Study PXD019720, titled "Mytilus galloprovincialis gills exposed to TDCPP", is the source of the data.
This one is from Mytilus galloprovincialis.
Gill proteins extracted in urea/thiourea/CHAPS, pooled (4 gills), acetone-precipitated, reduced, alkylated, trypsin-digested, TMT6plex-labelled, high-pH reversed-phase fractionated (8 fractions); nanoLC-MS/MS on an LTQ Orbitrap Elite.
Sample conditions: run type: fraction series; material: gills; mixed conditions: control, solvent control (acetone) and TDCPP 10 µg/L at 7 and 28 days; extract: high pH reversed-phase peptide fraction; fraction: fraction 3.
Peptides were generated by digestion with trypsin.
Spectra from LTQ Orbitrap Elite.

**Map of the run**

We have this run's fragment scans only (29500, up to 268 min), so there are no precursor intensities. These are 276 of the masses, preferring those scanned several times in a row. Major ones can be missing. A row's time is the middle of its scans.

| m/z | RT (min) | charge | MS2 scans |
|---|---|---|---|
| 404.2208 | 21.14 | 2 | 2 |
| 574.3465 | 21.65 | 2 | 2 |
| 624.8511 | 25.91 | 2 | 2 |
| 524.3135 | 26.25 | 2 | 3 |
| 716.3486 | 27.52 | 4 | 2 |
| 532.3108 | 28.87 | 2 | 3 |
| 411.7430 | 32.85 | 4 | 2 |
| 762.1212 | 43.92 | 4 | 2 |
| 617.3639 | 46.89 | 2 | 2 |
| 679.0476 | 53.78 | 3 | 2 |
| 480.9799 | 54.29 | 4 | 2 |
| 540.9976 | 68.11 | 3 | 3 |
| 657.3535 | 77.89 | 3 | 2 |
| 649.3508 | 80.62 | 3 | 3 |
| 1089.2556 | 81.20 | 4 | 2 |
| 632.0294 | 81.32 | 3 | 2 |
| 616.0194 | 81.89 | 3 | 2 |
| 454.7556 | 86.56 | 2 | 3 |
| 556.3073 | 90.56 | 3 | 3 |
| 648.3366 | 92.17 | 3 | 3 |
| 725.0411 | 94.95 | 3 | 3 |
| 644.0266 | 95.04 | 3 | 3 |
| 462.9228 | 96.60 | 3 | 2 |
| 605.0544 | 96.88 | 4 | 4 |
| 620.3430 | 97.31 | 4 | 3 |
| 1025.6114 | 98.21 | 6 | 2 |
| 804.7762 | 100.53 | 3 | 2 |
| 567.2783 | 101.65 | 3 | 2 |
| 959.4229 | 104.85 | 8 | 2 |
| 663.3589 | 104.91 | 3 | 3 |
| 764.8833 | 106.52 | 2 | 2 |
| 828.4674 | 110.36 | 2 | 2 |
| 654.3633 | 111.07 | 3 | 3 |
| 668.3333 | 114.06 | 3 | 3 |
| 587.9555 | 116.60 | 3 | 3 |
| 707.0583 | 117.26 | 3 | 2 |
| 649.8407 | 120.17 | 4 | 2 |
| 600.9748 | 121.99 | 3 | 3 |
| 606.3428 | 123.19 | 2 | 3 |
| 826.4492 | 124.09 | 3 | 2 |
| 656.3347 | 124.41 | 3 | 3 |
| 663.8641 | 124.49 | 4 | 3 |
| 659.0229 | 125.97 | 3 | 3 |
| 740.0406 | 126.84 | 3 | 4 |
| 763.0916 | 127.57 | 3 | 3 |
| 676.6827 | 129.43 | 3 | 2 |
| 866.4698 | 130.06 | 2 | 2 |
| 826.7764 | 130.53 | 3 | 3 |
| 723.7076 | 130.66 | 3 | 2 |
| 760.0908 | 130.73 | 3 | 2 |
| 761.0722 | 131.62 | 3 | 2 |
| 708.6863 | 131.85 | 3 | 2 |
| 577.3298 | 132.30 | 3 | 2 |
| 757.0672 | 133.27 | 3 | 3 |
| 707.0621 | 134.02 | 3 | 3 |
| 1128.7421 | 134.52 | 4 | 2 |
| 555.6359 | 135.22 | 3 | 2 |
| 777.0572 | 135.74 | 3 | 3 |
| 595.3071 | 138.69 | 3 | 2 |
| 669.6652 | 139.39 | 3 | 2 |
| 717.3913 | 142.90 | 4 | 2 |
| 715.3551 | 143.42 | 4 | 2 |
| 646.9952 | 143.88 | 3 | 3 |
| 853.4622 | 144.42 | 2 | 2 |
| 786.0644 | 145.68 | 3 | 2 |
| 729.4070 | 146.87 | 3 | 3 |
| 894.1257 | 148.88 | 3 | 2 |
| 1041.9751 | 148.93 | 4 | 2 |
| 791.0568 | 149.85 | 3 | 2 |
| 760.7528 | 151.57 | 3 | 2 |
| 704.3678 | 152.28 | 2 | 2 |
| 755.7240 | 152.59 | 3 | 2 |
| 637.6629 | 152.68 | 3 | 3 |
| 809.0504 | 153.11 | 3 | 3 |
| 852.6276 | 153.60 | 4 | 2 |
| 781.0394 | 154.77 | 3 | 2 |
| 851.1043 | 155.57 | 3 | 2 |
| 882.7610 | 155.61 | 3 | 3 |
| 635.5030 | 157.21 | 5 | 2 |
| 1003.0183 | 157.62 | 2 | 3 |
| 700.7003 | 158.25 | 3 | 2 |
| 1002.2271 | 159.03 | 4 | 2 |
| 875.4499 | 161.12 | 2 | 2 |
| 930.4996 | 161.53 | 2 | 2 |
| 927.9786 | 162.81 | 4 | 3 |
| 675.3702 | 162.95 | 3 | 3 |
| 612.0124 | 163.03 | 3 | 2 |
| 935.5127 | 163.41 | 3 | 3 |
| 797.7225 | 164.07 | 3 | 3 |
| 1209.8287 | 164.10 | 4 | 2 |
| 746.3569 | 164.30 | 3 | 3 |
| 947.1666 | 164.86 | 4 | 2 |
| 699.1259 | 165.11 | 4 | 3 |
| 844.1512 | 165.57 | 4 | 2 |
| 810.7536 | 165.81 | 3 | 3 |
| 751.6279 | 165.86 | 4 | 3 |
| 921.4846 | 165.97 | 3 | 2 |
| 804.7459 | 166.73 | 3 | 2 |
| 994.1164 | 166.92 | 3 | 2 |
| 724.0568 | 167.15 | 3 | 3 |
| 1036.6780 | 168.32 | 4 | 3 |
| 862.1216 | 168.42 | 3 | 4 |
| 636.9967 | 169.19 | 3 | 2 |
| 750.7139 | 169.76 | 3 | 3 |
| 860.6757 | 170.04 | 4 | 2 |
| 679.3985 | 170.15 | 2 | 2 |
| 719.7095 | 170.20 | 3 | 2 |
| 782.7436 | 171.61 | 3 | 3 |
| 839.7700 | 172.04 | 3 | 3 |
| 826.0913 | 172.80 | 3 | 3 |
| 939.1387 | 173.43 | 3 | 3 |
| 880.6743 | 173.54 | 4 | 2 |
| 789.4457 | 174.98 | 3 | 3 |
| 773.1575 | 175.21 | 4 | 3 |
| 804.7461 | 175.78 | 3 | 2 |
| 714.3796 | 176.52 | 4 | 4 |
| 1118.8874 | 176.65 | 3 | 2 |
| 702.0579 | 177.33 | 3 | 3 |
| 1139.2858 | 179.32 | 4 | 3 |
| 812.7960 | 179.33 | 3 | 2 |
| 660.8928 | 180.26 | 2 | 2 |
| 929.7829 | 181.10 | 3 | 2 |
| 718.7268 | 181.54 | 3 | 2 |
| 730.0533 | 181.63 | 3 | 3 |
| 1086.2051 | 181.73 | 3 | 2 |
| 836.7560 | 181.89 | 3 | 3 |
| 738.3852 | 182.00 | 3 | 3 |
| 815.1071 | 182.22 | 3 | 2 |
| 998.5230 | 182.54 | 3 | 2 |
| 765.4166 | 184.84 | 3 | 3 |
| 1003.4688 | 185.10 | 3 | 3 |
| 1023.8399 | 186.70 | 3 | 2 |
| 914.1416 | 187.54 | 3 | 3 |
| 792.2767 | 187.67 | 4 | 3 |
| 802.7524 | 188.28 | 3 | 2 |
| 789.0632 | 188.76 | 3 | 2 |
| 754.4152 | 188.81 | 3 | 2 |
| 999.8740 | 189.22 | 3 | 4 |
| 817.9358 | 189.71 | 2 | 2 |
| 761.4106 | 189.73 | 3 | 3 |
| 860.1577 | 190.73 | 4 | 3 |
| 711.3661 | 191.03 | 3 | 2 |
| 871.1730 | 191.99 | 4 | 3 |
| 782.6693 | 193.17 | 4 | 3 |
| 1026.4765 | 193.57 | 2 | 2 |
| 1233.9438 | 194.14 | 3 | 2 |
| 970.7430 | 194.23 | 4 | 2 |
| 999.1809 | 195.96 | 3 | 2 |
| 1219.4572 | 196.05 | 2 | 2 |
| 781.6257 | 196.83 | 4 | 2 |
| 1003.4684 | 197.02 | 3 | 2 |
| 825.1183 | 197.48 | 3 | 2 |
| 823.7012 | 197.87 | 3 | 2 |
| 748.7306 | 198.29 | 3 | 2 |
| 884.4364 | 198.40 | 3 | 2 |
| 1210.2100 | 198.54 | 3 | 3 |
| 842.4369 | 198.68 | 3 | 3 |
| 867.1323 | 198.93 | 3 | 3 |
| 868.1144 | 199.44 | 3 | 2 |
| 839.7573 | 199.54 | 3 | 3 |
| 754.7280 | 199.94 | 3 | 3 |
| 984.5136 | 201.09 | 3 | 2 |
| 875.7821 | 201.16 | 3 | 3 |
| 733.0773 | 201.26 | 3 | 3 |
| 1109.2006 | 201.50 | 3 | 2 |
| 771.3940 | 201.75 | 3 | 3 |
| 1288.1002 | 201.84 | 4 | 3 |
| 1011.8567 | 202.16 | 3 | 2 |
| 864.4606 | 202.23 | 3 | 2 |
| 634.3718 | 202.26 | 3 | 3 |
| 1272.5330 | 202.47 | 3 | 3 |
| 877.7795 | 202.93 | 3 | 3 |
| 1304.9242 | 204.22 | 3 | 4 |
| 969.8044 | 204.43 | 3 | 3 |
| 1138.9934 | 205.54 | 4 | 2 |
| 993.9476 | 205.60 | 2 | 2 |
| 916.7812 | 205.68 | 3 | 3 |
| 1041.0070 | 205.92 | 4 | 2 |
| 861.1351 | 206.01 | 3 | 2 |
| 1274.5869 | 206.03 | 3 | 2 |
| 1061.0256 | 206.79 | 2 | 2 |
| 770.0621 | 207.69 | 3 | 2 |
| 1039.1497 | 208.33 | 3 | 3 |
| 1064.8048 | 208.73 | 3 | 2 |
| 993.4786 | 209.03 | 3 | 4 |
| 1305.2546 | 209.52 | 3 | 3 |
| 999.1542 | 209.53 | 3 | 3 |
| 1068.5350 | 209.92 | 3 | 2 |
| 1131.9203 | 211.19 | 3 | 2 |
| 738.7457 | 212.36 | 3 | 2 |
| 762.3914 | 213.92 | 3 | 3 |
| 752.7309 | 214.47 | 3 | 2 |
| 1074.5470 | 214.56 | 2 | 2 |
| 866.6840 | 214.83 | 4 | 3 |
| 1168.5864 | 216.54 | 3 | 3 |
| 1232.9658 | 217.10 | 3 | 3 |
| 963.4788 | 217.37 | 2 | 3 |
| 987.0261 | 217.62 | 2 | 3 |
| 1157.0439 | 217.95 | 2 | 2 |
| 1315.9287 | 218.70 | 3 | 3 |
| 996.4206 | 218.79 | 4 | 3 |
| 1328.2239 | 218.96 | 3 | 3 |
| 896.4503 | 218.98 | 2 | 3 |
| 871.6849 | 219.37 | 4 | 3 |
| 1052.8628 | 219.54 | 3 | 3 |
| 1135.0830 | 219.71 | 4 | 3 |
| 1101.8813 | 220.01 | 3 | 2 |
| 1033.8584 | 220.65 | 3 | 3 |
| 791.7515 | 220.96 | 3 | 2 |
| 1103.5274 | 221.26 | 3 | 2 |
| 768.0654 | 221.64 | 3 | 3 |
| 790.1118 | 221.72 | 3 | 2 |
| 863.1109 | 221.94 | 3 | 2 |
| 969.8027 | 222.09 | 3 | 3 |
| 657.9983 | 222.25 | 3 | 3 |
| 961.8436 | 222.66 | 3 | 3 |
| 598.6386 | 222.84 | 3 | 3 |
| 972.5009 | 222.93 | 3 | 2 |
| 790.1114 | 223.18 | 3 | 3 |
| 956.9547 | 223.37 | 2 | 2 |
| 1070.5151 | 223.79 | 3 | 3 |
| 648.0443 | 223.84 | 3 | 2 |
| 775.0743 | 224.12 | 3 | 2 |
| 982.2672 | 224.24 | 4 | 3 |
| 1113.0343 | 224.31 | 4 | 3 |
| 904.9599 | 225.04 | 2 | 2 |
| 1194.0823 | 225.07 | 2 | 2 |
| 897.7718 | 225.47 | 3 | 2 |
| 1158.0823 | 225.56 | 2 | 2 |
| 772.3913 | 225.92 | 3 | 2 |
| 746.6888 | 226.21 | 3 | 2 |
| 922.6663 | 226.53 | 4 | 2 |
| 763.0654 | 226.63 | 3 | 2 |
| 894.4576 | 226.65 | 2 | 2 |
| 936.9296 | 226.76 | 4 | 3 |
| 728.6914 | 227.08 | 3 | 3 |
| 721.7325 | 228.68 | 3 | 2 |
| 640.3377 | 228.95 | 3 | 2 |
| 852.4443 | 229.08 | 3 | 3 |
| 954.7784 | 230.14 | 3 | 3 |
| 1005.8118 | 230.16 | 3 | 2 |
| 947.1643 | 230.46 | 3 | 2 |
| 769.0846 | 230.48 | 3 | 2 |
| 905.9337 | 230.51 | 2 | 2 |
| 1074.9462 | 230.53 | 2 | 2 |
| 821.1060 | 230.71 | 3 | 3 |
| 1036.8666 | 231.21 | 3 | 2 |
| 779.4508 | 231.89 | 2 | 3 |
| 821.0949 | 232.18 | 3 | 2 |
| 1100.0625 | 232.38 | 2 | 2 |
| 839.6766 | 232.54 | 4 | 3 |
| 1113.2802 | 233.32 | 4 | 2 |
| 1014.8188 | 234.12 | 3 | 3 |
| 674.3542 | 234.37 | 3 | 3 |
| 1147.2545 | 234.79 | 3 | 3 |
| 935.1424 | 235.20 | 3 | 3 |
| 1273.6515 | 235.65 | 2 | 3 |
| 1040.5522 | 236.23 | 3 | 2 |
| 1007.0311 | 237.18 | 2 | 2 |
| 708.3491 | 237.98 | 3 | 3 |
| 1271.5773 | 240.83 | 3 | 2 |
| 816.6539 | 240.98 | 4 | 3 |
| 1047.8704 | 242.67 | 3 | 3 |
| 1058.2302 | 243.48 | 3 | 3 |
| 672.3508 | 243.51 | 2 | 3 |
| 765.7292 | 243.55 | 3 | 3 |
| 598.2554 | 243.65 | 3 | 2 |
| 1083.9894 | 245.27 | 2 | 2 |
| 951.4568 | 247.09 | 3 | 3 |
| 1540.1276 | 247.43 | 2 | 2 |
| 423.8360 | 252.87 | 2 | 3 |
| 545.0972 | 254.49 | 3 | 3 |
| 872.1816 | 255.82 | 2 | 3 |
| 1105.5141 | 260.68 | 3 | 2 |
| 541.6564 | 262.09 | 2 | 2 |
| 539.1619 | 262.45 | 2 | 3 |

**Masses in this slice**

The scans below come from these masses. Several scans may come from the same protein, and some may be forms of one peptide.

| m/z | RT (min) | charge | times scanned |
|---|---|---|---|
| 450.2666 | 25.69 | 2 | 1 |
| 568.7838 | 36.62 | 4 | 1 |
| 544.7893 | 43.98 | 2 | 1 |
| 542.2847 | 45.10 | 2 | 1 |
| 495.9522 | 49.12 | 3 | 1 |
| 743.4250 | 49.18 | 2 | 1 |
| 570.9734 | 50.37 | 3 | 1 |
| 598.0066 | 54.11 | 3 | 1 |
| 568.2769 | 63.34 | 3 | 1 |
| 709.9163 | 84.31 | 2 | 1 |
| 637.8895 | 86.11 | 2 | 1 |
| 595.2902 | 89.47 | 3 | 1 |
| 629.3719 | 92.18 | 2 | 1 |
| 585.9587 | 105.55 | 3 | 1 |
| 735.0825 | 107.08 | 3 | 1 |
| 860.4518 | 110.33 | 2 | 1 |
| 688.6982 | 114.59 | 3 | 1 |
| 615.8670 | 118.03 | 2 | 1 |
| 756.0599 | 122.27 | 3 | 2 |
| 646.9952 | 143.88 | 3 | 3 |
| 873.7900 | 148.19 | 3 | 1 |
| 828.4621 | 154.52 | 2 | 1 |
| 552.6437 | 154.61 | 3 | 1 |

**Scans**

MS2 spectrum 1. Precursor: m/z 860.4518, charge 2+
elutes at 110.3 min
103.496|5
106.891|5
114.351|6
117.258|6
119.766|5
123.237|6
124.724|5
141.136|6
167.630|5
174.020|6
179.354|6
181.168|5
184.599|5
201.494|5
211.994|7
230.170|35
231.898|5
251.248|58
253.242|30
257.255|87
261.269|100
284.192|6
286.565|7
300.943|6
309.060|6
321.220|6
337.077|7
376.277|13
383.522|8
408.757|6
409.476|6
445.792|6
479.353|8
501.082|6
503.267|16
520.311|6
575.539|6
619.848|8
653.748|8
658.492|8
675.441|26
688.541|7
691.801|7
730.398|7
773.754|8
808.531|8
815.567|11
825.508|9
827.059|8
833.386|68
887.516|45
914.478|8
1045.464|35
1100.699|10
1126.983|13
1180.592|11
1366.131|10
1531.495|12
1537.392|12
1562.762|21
Peptide call: [TMT6plex]-SGEQSDPDLWK[TMT6plex]
Assignment confidence: good, 90%
Annotated peaks:
230.17 tag ion
376.28 y1
503.27 b3
675.44 y3
833.39 b6
887.52 y5
1045.46 b8

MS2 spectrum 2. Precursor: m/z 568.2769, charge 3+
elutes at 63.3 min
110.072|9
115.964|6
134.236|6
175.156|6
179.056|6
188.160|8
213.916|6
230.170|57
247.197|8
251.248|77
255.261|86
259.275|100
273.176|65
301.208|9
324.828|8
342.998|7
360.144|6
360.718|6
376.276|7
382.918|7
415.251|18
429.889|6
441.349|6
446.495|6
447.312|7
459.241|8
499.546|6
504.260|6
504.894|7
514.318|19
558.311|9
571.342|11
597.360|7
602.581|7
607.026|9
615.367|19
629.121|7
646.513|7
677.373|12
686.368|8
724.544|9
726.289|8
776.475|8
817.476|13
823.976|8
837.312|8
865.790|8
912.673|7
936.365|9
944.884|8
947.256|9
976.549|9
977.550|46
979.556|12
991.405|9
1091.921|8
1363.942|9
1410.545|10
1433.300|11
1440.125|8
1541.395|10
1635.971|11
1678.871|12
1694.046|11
Peptide call: [TMT6plex]-ANVTPHQFDEC[Carbamidomethyl]R
Assignment confidence: firm, 99%
Annotated peaks:
110.07 immonium H
230.17 tag ion
301.21 b1
415.25 b2
514.32 b3
597.36 b4-18
615.37 b4
726.29 y5
991.41 y7

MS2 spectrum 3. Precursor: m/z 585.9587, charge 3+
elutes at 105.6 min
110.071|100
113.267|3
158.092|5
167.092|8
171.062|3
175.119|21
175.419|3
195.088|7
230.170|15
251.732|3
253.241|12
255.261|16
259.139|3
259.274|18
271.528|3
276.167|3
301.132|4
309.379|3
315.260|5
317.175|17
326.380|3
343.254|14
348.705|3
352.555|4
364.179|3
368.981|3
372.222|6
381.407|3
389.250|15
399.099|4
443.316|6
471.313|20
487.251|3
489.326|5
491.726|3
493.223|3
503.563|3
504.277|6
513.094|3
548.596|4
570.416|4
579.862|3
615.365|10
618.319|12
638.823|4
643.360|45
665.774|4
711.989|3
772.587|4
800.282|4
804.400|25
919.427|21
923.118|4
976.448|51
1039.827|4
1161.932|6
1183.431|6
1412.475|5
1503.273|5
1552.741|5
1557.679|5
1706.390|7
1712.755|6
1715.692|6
Peptide call: [TMT6plex]-LQN[Deamidated]GHGDWNDLTR
Assignment confidence: good, 90%
Annotated peaks:
110.07 immonium H
158.09 y1-17
167.09 GH-28 internal
175.12 y1
195.09 GH internal
230.17 tag ion
259.14 y2-17
276.17 y2
301.13 WN internal
315.26 a1
343.25 b1
372.22 y3-17
389.25 y3
443.32 a2
471.31 b2
487.25 y4-17
504.28 y4
615.37 a4
618.32 y5
643.36 b4
804.40 y6
919.43 y7
976.45 y8

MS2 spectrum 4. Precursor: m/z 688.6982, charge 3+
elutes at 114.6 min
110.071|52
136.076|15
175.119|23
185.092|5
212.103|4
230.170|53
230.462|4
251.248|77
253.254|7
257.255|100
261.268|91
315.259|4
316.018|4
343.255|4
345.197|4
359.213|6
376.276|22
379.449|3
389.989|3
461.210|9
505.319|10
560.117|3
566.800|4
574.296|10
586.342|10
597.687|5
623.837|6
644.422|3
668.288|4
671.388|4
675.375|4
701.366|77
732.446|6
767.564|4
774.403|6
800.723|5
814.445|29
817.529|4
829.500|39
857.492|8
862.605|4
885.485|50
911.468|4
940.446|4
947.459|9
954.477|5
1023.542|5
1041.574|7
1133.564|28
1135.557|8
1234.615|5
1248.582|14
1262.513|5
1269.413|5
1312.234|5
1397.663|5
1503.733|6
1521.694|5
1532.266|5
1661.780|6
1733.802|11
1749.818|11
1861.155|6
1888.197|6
Peptide call: [TMT6plex]-DNK[TMT6plex]DSVEMIIGNDR
Assignment confidence: good, 90%
Annotated peaks:
175.12 y1
230.17 tag ion
345.20 b1
461.21 y4
574.30 y5
623.84 b7(2+)
947.46 y8
1133.56 y10
1248.58 y11

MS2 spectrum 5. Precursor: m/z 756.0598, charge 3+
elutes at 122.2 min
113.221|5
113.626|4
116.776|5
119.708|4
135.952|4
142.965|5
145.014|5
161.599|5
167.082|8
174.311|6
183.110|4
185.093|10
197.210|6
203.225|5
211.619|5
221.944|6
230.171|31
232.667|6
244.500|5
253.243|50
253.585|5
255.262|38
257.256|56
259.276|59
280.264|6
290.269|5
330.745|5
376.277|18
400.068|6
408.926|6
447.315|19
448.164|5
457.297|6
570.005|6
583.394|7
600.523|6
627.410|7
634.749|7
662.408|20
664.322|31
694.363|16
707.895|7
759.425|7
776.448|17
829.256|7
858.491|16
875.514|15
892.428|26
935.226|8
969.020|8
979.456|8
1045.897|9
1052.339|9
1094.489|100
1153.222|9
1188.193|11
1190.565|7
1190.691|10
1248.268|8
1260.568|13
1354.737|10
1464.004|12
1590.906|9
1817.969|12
Peptide call: [TMT6plex]-MSESLDSDPSLVNSQAK[TMT6plex]
Assignment confidence: firm, 99%
Annotated peaks:
230.17 tag ion
376.28 y1
447.32 y2
662.41 y4
664.32 b4
759.43 y5-17
776.45 y5
858.49 y6-17
875.51 y6
892.43 b6
979.46 b7
1094.49 b8
1260.57 b10-18

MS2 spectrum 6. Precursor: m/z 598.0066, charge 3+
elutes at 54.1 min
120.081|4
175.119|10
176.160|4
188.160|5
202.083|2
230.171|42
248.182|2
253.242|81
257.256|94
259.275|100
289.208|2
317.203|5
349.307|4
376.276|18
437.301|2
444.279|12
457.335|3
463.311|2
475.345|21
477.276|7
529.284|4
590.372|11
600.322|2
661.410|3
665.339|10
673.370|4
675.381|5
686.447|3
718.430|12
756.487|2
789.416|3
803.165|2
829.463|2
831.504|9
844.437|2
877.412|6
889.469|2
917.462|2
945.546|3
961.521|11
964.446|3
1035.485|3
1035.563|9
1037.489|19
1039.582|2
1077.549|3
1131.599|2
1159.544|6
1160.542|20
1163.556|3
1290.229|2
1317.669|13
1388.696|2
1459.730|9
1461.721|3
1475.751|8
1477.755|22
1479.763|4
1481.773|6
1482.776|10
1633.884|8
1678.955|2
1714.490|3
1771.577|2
Peptide call: [TMT6plex]-K[TMT6plex]EDNEGADVK[TMT6plex]
Assignment confidence: firm, 99%
Annotated peaks:
230.17 tag ion
376.28 y1
457.34 y2-18
475.35 y2
529.28 b5-17(2+)
590.37 y3
661.41 y4
718.43 y5
829.46 y6-18
831.50 b3
945.55 b4
961.52 y7
1131.60 b6
1317.67 b8

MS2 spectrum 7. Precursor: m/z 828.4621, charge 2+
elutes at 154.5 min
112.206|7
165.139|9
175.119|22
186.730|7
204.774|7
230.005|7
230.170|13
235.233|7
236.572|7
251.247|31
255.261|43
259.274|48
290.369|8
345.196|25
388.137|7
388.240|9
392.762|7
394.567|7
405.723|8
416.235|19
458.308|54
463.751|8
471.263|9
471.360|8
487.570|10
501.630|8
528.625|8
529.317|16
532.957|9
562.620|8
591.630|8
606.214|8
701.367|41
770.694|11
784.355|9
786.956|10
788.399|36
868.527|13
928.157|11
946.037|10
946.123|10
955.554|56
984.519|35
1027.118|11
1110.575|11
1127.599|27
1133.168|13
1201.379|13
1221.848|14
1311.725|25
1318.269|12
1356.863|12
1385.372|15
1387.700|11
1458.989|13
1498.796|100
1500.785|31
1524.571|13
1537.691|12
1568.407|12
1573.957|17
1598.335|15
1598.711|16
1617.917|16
Peptide call: [TMT6plex]-DALGDSPVVDAIVR
Assignment confidence: firm, 99%
Annotated peaks:
175.12 y1
230.17 tag ion
345.20 b1
388.24 a2
416.24 b2
458.31 y4
529.32 b3
701.37 b5
788.40 b6
868.53 y8
955.55 y9
984.52 b8
1110.58 y11-17
1127.60 y11
1311.73 y13

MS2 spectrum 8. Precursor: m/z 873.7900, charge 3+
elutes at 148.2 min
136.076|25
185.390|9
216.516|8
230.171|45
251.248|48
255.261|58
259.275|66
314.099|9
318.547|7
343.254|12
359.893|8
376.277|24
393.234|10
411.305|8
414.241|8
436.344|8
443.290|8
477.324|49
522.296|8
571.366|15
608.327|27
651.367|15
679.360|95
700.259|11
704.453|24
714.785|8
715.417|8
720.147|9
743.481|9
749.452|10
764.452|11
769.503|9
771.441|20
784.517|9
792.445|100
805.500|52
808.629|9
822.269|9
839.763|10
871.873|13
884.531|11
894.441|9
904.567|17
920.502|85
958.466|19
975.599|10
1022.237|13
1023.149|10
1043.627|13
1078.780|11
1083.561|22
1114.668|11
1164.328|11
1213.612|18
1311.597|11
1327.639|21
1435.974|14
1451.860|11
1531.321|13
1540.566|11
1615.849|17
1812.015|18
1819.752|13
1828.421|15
Peptide call: [TMT6plex]-YAGSALQYEDSETAVTNLTK[TMT6plex]
Assignment confidence: firm, 99%
Annotated peaks:
136.08 immonium Y
230.17 tag ion
376.28 y1
393.23 b1
477.32 y2
608.33 b4
651.37 a5
679.36 b5
704.45 y4
764.45 a6
792.45 b6
805.50 y5
904.57 y6
920.50 b7
975.60 y7
1083.56 b8
1327.64 b10

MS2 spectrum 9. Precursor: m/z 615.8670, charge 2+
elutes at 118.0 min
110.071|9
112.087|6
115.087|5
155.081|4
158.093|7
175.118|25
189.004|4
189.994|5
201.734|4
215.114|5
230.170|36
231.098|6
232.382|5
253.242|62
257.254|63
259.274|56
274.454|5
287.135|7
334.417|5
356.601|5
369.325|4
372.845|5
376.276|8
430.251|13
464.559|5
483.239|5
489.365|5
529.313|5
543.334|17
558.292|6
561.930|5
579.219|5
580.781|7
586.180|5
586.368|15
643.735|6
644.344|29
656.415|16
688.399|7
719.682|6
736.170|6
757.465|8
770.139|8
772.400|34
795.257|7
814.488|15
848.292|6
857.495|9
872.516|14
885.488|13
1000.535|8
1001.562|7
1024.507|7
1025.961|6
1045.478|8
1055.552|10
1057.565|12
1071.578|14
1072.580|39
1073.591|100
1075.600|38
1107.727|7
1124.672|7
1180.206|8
Peptide call: [TMT6plex]-EAILTGLER
Assignment confidence: firm, 99%
Annotated peaks:
112.09 immonium R-17
158.09 y1-17
175.12 y1
230.17 tag ion
287.14 y2-17
430.25 b2
543.33 b3
558.29 y5-17
656.42 b4
688.40 y6
757.47 b5
814.49 b6
872.52 y8
Likely co-fragmented peptide: [TMT6plex]-GLEDQLLGR [z=2] - y5 586.37, b4 644.34, b5 772.40, b6 885.49

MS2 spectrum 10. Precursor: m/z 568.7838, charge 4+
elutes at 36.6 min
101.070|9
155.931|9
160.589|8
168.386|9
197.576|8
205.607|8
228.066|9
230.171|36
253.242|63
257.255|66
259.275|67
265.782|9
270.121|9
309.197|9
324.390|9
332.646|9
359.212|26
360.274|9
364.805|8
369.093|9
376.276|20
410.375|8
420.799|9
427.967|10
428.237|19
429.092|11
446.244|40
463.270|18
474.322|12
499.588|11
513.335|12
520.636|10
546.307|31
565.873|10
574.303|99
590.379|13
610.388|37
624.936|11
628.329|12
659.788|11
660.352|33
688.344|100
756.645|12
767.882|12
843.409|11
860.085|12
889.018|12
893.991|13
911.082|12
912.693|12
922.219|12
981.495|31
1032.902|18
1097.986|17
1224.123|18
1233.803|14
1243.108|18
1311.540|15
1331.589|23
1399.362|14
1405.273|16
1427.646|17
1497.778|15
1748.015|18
Peptide call: [TMT6plex]-ESQNVDDSQNC[Carbamidomethyl]RPHK[TMT6plex]
Assignment confidence: firm, 99%
Annotated peaks:
101.07 immonium Q
230.17 tag ion
359.21 b1
376.28 y1
428.24 b2-18
446.24 b2
513.34 y2
546.31 a3
574.30 b3
610.39 y3
628.33 y8(2+)
660.35 a4
688.34 b4

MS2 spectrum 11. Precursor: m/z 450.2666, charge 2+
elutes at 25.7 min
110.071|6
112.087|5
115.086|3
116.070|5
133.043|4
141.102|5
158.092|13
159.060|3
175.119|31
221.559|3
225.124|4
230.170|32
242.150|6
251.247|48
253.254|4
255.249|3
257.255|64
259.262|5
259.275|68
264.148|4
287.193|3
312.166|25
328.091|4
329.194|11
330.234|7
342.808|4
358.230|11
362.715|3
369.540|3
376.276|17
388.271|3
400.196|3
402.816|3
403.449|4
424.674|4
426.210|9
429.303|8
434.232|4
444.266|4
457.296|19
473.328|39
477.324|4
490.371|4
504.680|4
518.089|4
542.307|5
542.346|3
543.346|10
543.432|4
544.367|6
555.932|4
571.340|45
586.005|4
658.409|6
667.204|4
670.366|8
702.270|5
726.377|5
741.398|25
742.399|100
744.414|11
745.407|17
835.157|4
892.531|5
Peptide call: [TMT6plex]-GAVNPGR
Assignment confidence: good, 90%
Annotated peaks:
112.09 immonium R-17
158.09 y1-17
175.12 y1
230.17 tag ion
287.19 b1
312.17 y3-17
329.19 y3
330.23 a2
358.23 b2
426.21 y4-17
429.30 a3
457.30 b3
542.31 y5
543.35 a4
571.34 b4

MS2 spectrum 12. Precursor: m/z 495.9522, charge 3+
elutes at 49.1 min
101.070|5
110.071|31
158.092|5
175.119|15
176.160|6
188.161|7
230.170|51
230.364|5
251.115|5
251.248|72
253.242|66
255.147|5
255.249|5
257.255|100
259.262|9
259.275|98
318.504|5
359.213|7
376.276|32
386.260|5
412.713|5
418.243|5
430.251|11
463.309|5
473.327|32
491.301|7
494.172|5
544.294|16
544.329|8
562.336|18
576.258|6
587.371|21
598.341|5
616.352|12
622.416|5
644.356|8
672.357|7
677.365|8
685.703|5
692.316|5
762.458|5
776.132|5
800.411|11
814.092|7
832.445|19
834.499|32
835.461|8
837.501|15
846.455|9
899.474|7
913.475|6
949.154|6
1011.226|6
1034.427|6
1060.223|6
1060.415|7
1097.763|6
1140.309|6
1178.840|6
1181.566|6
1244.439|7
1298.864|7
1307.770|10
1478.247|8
Peptide call: [TMT6plex]-EANQQVNPK[TMT6plex]
Assignment confidence: firm, 99%
Annotated peaks:
101.07 immonium Q
230.17 tag ion
359.21 b1
376.28 y1
430.25 b2
473.33 y2
544.29 b3
587.37 y3
644.36 a4
672.36 b4
800.41 b5
899.47 b6

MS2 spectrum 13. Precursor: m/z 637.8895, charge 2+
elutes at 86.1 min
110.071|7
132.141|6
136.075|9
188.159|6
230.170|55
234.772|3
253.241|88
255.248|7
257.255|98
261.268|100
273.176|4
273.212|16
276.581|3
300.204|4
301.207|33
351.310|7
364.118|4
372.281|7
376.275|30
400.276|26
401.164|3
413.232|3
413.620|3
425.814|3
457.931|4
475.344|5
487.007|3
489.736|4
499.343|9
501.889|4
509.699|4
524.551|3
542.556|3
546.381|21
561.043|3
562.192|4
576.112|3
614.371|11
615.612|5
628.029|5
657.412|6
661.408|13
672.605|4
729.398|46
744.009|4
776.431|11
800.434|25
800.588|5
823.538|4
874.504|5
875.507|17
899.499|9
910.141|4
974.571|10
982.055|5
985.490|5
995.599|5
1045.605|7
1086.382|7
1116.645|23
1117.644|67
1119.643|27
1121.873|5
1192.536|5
Peptide call: [TMT6plex]-AVVDDAVK[TMT6plex]
Assignment confidence: firm, 99%
Annotated peaks:
230.17 tag ion
273.21 a1
301.21 b1
372.28 a2
376.28 y1
400.28 b2
401.16 VDDA internal
475.34 y2
499.34 b3
546.38 y3
614.37 b4
661.41 y4
729.40 b5
776.43 y5
800.43 b6
875.51 y6
899.50 b7
974.57 y7

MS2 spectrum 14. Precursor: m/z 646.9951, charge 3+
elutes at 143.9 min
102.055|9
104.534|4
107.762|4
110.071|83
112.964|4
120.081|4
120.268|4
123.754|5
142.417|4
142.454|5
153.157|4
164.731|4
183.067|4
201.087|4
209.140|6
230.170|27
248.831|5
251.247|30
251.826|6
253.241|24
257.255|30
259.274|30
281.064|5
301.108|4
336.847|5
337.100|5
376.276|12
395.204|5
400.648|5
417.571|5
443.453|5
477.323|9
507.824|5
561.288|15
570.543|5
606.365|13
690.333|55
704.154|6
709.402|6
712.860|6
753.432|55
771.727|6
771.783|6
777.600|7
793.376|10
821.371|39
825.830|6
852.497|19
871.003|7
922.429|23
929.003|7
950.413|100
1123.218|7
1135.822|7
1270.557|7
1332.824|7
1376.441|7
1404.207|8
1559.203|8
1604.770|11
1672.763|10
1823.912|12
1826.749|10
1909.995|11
Peptide call: [TMT6plex]-MEAEMEHVFETK[TMT6plex]
Assignment confidence: firm, 99%
Annotated peaks:
102.06 immonium E
110.07 immonium H
120.08 immonium F
201.09 EA internal
230.17 tag ion
376.28 y1
477.32 y2
561.29 b3
606.37 y3
690.33 b4
753.43 y4
793.38 a5
821.37 b5
852.50 y5
950.41 b6

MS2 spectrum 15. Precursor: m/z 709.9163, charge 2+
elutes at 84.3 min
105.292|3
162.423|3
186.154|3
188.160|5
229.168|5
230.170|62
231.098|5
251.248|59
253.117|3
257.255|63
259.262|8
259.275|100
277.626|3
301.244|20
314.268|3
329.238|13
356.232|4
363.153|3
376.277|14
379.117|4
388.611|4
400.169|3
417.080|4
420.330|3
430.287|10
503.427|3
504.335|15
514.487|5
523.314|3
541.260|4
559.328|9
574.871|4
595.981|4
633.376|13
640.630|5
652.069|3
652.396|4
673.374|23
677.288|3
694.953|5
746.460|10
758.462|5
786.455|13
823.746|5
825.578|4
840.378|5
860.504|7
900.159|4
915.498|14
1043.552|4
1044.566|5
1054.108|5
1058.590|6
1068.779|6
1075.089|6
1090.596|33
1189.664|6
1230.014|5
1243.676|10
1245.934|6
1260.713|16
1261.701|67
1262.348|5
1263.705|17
Peptide call: [TMT6plex]-VTENLEQK[TMT6plex]
Assignment confidence: firm, 99%
Annotated peaks:
230.17 tag ion
301.24 a1
329.24 b1
376.28 y1
430.29 b2
504.34 y2
559.33 b3
633.38 y3
673.37 b4
746.46 y4
758.46 a5
786.46 b5
860.50 y5
915.50 b6
1043.55 b7
1090.60 y7

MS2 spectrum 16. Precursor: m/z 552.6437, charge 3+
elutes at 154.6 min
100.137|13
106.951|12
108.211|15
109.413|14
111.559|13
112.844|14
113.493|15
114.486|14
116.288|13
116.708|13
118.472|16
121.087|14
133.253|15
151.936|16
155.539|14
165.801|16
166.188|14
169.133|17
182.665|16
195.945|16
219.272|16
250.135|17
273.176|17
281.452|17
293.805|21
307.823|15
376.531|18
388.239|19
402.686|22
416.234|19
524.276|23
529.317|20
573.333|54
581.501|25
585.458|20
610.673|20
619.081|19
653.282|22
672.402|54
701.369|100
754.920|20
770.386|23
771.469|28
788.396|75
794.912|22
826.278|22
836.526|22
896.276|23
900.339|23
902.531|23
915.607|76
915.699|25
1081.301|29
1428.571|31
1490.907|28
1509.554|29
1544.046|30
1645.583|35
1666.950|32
The same neutral mass as scan 7, in a different charge state and at about the same time. Shared peaks include scan 7's b2, b3, b5 and b6.
Peptide call: [TMT6plex]-DALGDSPVVDAIVR
Assignment confidence: firm, 99%
Annotated peaks:
388.24 a2
416.23 b2
529.32 b3
573.33 y5
672.40 y6
701.37 b5
770.39 b6-18
771.47 y7
788.40 b6

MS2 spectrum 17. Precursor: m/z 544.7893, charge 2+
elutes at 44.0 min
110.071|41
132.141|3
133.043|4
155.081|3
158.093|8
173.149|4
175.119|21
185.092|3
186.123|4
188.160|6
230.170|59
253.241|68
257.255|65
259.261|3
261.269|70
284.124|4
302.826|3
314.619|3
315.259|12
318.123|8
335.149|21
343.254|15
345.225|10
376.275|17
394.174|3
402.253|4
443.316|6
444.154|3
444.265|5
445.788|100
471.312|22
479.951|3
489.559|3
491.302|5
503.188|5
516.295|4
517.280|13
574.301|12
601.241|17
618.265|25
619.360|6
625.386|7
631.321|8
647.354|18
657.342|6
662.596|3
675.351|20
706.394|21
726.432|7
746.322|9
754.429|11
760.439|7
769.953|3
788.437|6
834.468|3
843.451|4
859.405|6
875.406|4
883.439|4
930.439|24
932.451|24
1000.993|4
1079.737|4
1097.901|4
Peptide call: [TMT6plex]-LQPGEC[Carbamidomethyl]R
Assignment confidence: fair, 70%
Other possibilities: anything else (speculative, 30%)
Annotated peaks:
133.04 immonium C(cam)
158.09 y1-17
175.12 y1
230.17 tag ion
284.12 PGE internal
315.26 a1
318.12 y2-17
335.15 y2
343.25 b1
443.32 a2
444.15 PGEC[Carbamidomethyl] internal
471.31 b2
601.24 y5-17
618.27 y5
625.39 b4
726.43 a5
746.32 y6
754.43 b5

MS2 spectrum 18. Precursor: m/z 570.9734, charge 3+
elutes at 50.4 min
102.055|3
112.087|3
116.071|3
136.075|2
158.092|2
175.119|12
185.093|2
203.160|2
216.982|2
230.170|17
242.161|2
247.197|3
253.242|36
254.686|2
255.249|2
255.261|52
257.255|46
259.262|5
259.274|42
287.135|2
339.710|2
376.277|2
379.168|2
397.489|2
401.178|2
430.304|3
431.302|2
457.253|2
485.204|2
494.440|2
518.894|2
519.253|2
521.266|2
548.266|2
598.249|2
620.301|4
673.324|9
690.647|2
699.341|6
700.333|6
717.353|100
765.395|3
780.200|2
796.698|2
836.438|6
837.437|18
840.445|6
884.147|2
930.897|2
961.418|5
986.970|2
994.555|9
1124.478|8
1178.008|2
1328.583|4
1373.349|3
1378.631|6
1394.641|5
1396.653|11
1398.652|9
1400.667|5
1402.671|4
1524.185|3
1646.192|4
Peptide call: [TMT6plex]-K[TMT6plex]YEDPTTNER
Assignment confidence: firm, 99%
Annotated peaks:
102.06 immonium E
112.09 immonium R-17
136.08 immonium Y
158.09 y1-17
175.12 y1
230.17 tag ion
287.14 y2-17
401.18 y3-17
519.25 y4
620.30 y5
699.34 y6-18
700.33 y6-17
717.35 y6
961.42 y8
994.56 b4
1124.48 y9

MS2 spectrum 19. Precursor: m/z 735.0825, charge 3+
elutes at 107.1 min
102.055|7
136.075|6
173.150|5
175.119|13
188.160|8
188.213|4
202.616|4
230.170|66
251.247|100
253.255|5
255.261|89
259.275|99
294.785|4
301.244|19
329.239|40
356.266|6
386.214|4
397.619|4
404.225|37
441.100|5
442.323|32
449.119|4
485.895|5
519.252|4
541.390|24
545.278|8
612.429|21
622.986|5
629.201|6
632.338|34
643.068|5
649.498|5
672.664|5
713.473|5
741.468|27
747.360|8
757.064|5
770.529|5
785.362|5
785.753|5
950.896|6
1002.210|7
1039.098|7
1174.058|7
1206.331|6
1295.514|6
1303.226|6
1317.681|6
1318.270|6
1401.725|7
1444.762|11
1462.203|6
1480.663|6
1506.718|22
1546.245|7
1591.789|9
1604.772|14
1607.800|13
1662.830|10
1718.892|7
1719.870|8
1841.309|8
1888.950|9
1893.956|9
Peptide call: [TMT6plex]-VLVAEQTEK[TMT6plex]DIDQTR
Assignment confidence: firm, 99%
Annotated peaks:
102.06 immonium E
175.12 y1
202.62 y3(2+)
230.17 tag ion
301.24 a1
329.24 b1
386.21 y3-18
404.23 y3
442.32 b2
519.25 y4
541.39 b3
612.43 b4
632.34 y5
713.47 a5
741.47 b5
747.36 y6
1317.68 y9-17
1444.76 y10-18
1662.83 y12

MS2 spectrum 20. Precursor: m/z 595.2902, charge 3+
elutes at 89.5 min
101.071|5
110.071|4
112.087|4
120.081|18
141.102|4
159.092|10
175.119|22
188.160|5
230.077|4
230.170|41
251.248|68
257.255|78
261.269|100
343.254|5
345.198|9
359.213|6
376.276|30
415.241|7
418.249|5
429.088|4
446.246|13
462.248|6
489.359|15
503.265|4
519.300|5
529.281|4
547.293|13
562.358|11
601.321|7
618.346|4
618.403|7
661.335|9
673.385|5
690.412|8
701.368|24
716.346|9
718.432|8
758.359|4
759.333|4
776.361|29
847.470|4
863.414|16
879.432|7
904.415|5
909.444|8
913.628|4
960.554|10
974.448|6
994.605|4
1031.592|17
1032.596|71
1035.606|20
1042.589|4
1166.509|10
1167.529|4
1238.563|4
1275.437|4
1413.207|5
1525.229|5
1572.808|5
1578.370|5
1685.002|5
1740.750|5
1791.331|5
Peptide call: [TMT6plex]-DTTNDQFDWTRR
Assignment confidence: firm, 99%
Annotated peaks:
101.07 immonium Q
112.09 immonium R-17
120.08 immonium F
159.09 immonium W
175.12 y1
230.17 tag ion
345.20 b1
415.24 y3-17
418.25 a2
446.25 b2
519.30 a3
529.28 b3-18
547.29 b3
601.32 y4-17
618.35 y4
661.34 b4
716.35 y5-17
758.36 b5-18
759.33 b5-17
776.36 b5
863.41 y6-17
904.42 b6
1166.51 b8

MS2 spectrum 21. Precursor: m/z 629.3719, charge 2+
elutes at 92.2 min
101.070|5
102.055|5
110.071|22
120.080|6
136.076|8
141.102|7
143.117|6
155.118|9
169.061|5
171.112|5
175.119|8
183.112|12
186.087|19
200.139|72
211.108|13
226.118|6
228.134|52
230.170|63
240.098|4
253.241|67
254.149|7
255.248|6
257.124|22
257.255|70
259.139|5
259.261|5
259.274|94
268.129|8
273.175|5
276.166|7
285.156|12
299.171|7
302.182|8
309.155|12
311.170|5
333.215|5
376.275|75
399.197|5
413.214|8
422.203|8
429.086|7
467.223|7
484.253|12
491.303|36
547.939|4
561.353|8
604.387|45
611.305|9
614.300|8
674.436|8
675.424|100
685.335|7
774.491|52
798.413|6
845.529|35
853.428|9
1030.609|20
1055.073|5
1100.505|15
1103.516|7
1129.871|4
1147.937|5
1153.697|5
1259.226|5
Peptide call: NLGQAVALDK[TMT6plex]
Assignment confidence: firm, 99%
Annotated peaks:
101.07 immonium Q
143.12 LG-28 internal
171.11 LG internal
186.09 GQ internal
200.14 a2
211.11 b2-17
228.13 b2
230.17 tag ion
257.12 GQA internal
268.13 b3-17
285.16 b3
299.17 LGQ internal
376.28 y1
413.21 b4
467.22 b5-17
484.25 b5
491.30 y2
604.39 y3
675.42 y4
774.49 y5
845.53 y6
1030.61 y8

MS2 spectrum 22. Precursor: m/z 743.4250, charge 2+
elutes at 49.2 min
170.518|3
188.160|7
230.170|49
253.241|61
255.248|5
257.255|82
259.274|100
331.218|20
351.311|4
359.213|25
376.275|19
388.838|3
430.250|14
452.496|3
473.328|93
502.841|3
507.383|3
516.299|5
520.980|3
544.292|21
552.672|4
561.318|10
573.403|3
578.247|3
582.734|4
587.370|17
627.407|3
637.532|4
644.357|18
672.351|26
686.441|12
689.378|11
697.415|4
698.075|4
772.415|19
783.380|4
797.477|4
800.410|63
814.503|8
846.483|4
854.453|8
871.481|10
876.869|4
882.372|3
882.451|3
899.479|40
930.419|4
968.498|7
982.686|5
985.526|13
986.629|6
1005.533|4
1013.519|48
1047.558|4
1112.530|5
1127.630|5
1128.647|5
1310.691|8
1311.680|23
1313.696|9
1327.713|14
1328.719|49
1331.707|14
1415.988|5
The same neutral mass as scan 12, in a different charge state and at about the same time. The peaks in common include scan 12's b2, b3, b4, b5, b6, y1, y2 and y3.
Peptide call: [TMT6plex]-EANQQVNPK[TMT6plex]
Assignment confidence: firm, 99%
Annotated peaks:
230.17 tag ion
331.22 a1
359.21 b1
376.28 y1
430.25 b2
473.33 y2
516.30 a3
544.29 b3
587.37 y3
644.36 a4
672.35 b4
686.44 y4
772.42 a5
783.38 b5-17
797.48 y5-17
800.41 b5
814.50 y5
871.48 a6
882.45 b6-17
899.48 b6
985.53 a7
1013.52 b7
1127.63 y8

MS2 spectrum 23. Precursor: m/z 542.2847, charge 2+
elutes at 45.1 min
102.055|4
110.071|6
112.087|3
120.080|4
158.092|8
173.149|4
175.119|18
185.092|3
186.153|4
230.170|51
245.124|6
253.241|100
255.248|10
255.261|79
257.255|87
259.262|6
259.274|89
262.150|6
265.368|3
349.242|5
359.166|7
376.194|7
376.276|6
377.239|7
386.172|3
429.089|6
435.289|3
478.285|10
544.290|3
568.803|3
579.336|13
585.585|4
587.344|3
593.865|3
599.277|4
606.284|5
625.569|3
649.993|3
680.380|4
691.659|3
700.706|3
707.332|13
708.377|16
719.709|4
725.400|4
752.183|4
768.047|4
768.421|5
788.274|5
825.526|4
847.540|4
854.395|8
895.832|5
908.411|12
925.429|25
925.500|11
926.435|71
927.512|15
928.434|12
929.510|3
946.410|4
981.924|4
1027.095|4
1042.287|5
Peptide call: [TMT6plex]-FTTENSR
Assignment confidence: good, 90%
Annotated peaks:
102.06 immonium E
112.09 immonium R-17
120.08 immonium F
158.09 y1-17
175.12 y1
230.17 tag ion
245.12 y2-17
262.15 y2
349.24 a1
359.17 y3-17
376.19 y3
377.24 b1
478.29 b2
579.34 b3
606.28 y5
680.38 a4
707.33 y6
708.38 b4

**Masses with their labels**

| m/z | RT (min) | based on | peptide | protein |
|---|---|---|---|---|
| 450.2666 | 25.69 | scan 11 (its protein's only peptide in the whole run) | [TMT6plex]-GAVNPGR | FACT complex subunit SSRP1 (A0A8B6F551) (rests on one peptide) |
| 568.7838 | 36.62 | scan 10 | [TMT6plex]-ESQNVDDSQNC[Carbamidomethyl]RPHK[TMT6plex] | Heterogeneous nuclear ribonucleoprotein A1/A3 (A0A8B6D100) |
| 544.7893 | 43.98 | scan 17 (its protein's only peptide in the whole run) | [TMT6plex]-LQPGEC[Carbamidomethyl]R (uncertain) | MSP domain-containing protein (A0A8B6GKV7), if the peptide is right (rests on one peptide) |
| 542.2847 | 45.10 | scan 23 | [TMT6plex]-FTTENSR | Poly [ADP-ribose] polymerase (A0A8B6CDI4) |
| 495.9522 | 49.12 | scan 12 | [TMT6plex]-EANQQVNPK[TMT6plex] | RNA helicase (A0A8B6EXN2) |
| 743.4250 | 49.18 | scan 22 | [TMT6plex]-EANQQVNPK[TMT6plex] | RNA helicase (A0A8B6EXN2) |
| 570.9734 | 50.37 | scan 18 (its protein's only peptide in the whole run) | [TMT6plex]-K[TMT6plex]YEDPTTNER | Single-stranded DNA-binding protein (A0A8B6HJ84) (rests on one peptide) |
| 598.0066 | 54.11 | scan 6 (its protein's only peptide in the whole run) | [TMT6plex]-K[TMT6plex]EDNEGADVK[TMT6plex] | Nucleosome assembly protein 1-like 1 (A0A8B6DP34) (rests on one peptide) |
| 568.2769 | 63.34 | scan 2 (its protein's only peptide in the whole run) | [TMT6plex]-ANVTPHQFDEC[Carbamidomethyl]R | Collagen type IV alpha-3-binding protein (A0A8B6HS35) (rests on one peptide) |
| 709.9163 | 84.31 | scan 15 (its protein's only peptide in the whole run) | [TMT6plex]-VTENLEQK[TMT6plex] | Importin subunit alpha (A0A8B6E1F6) (rests on one peptide) |
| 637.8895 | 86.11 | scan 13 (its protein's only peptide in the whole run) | [TMT6plex]-AVVDDAVK[TMT6plex] | Acetyl-coenzyme A synthetase (A0A8B6CTX1) (rests on one peptide) |
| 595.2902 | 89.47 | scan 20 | [TMT6plex]-DTTNDQFDWTRR | Uncharacterized protein (A0A8B6GPB5) |
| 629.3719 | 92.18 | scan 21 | NLGQAVALDK[TMT6plex] | Poly [ADP-ribose] polymerase (A0A8B6CDI4) |
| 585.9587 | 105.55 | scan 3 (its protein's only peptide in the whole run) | [TMT6plex]-LQN[Deamidated]GHGDWNDLTR | RING-type E3 ubiquitin transferase (A0A8B6CCB1) (rests on one peptide) |
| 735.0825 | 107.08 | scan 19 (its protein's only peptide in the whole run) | [TMT6plex]-VLVAEQTEK[TMT6plex]DIDQTR | Dynein heavy chain, axonemal (A0A8B6CV28) (rests on one peptide) |
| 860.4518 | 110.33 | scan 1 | [TMT6plex]-SGEQSDPDLWK[TMT6plex] | Uncharacterized protein (A0A8B6GPB5) |
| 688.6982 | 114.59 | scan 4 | [TMT6plex]-DNK[TMT6plex]DSVEMIIGNDR | Poly [ADP-ribose] polymerase (A0A8B6CDI4) |
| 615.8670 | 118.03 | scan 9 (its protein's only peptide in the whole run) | [TMT6plex]-EAILTGLER | 2-oxo-4-hydroxy-4-carboxy-5-ureidoimidazoline decarboxylase (A0A3R5WDW9) (rests on one peptide) |
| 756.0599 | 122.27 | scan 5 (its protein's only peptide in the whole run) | [TMT6plex]-MSESLDSDPSLVNSQAK[TMT6plex] | Ras-related protein Rab-3C (A0A8B6FZN1) (rests on one peptide) |
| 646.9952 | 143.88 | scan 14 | [TMT6plex]-MEAEMEHVFETK[TMT6plex] | Septin 7 (A0A8B6EAT0) |
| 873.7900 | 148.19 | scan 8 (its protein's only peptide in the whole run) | [TMT6plex]-YAGSALQYEDSETAVTNLTK[TMT6plex] | Vacuolar protein sorting-associated protein VTA1 (A0A8B6E371) (rests on one peptide) |
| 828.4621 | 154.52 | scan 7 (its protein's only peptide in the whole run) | [TMT6plex]-DALGDSPVVDAIVR | RING-type E3 ubiquitin transferase (A0A8B6CCB1) (rests on one peptide) |
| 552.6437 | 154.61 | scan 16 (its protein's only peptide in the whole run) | [TMT6plex]-DALGDSPVVDAIVR | RING-type E3 ubiquitin transferase (A0A8B6CCB1) (rests on one peptide) |

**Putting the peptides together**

- Scans 1 and 20: 2 peptides of Uncharacterized protein (MGAL_10B013252, A0A8B6GPB5). These scans cover residues 892-903 and 986-996 of its 1041 residues.
- Scans 3, 7 and 16: 2 peptides of RING-type E3 ubiquitin transferase (MGAL_10B063918, A0A8B6CCB1). These scans cover residues 798-810 and 1033-1046 of its 1340 residues.
- Scans 4, 21 and 23: 3 peptides of Poly [ADP-ribose] polymerase (MGAL_10B083871, A0A8B6CDI4). These scans cover residues 617-623, 635-648 and 737-746 of its 1012 residues.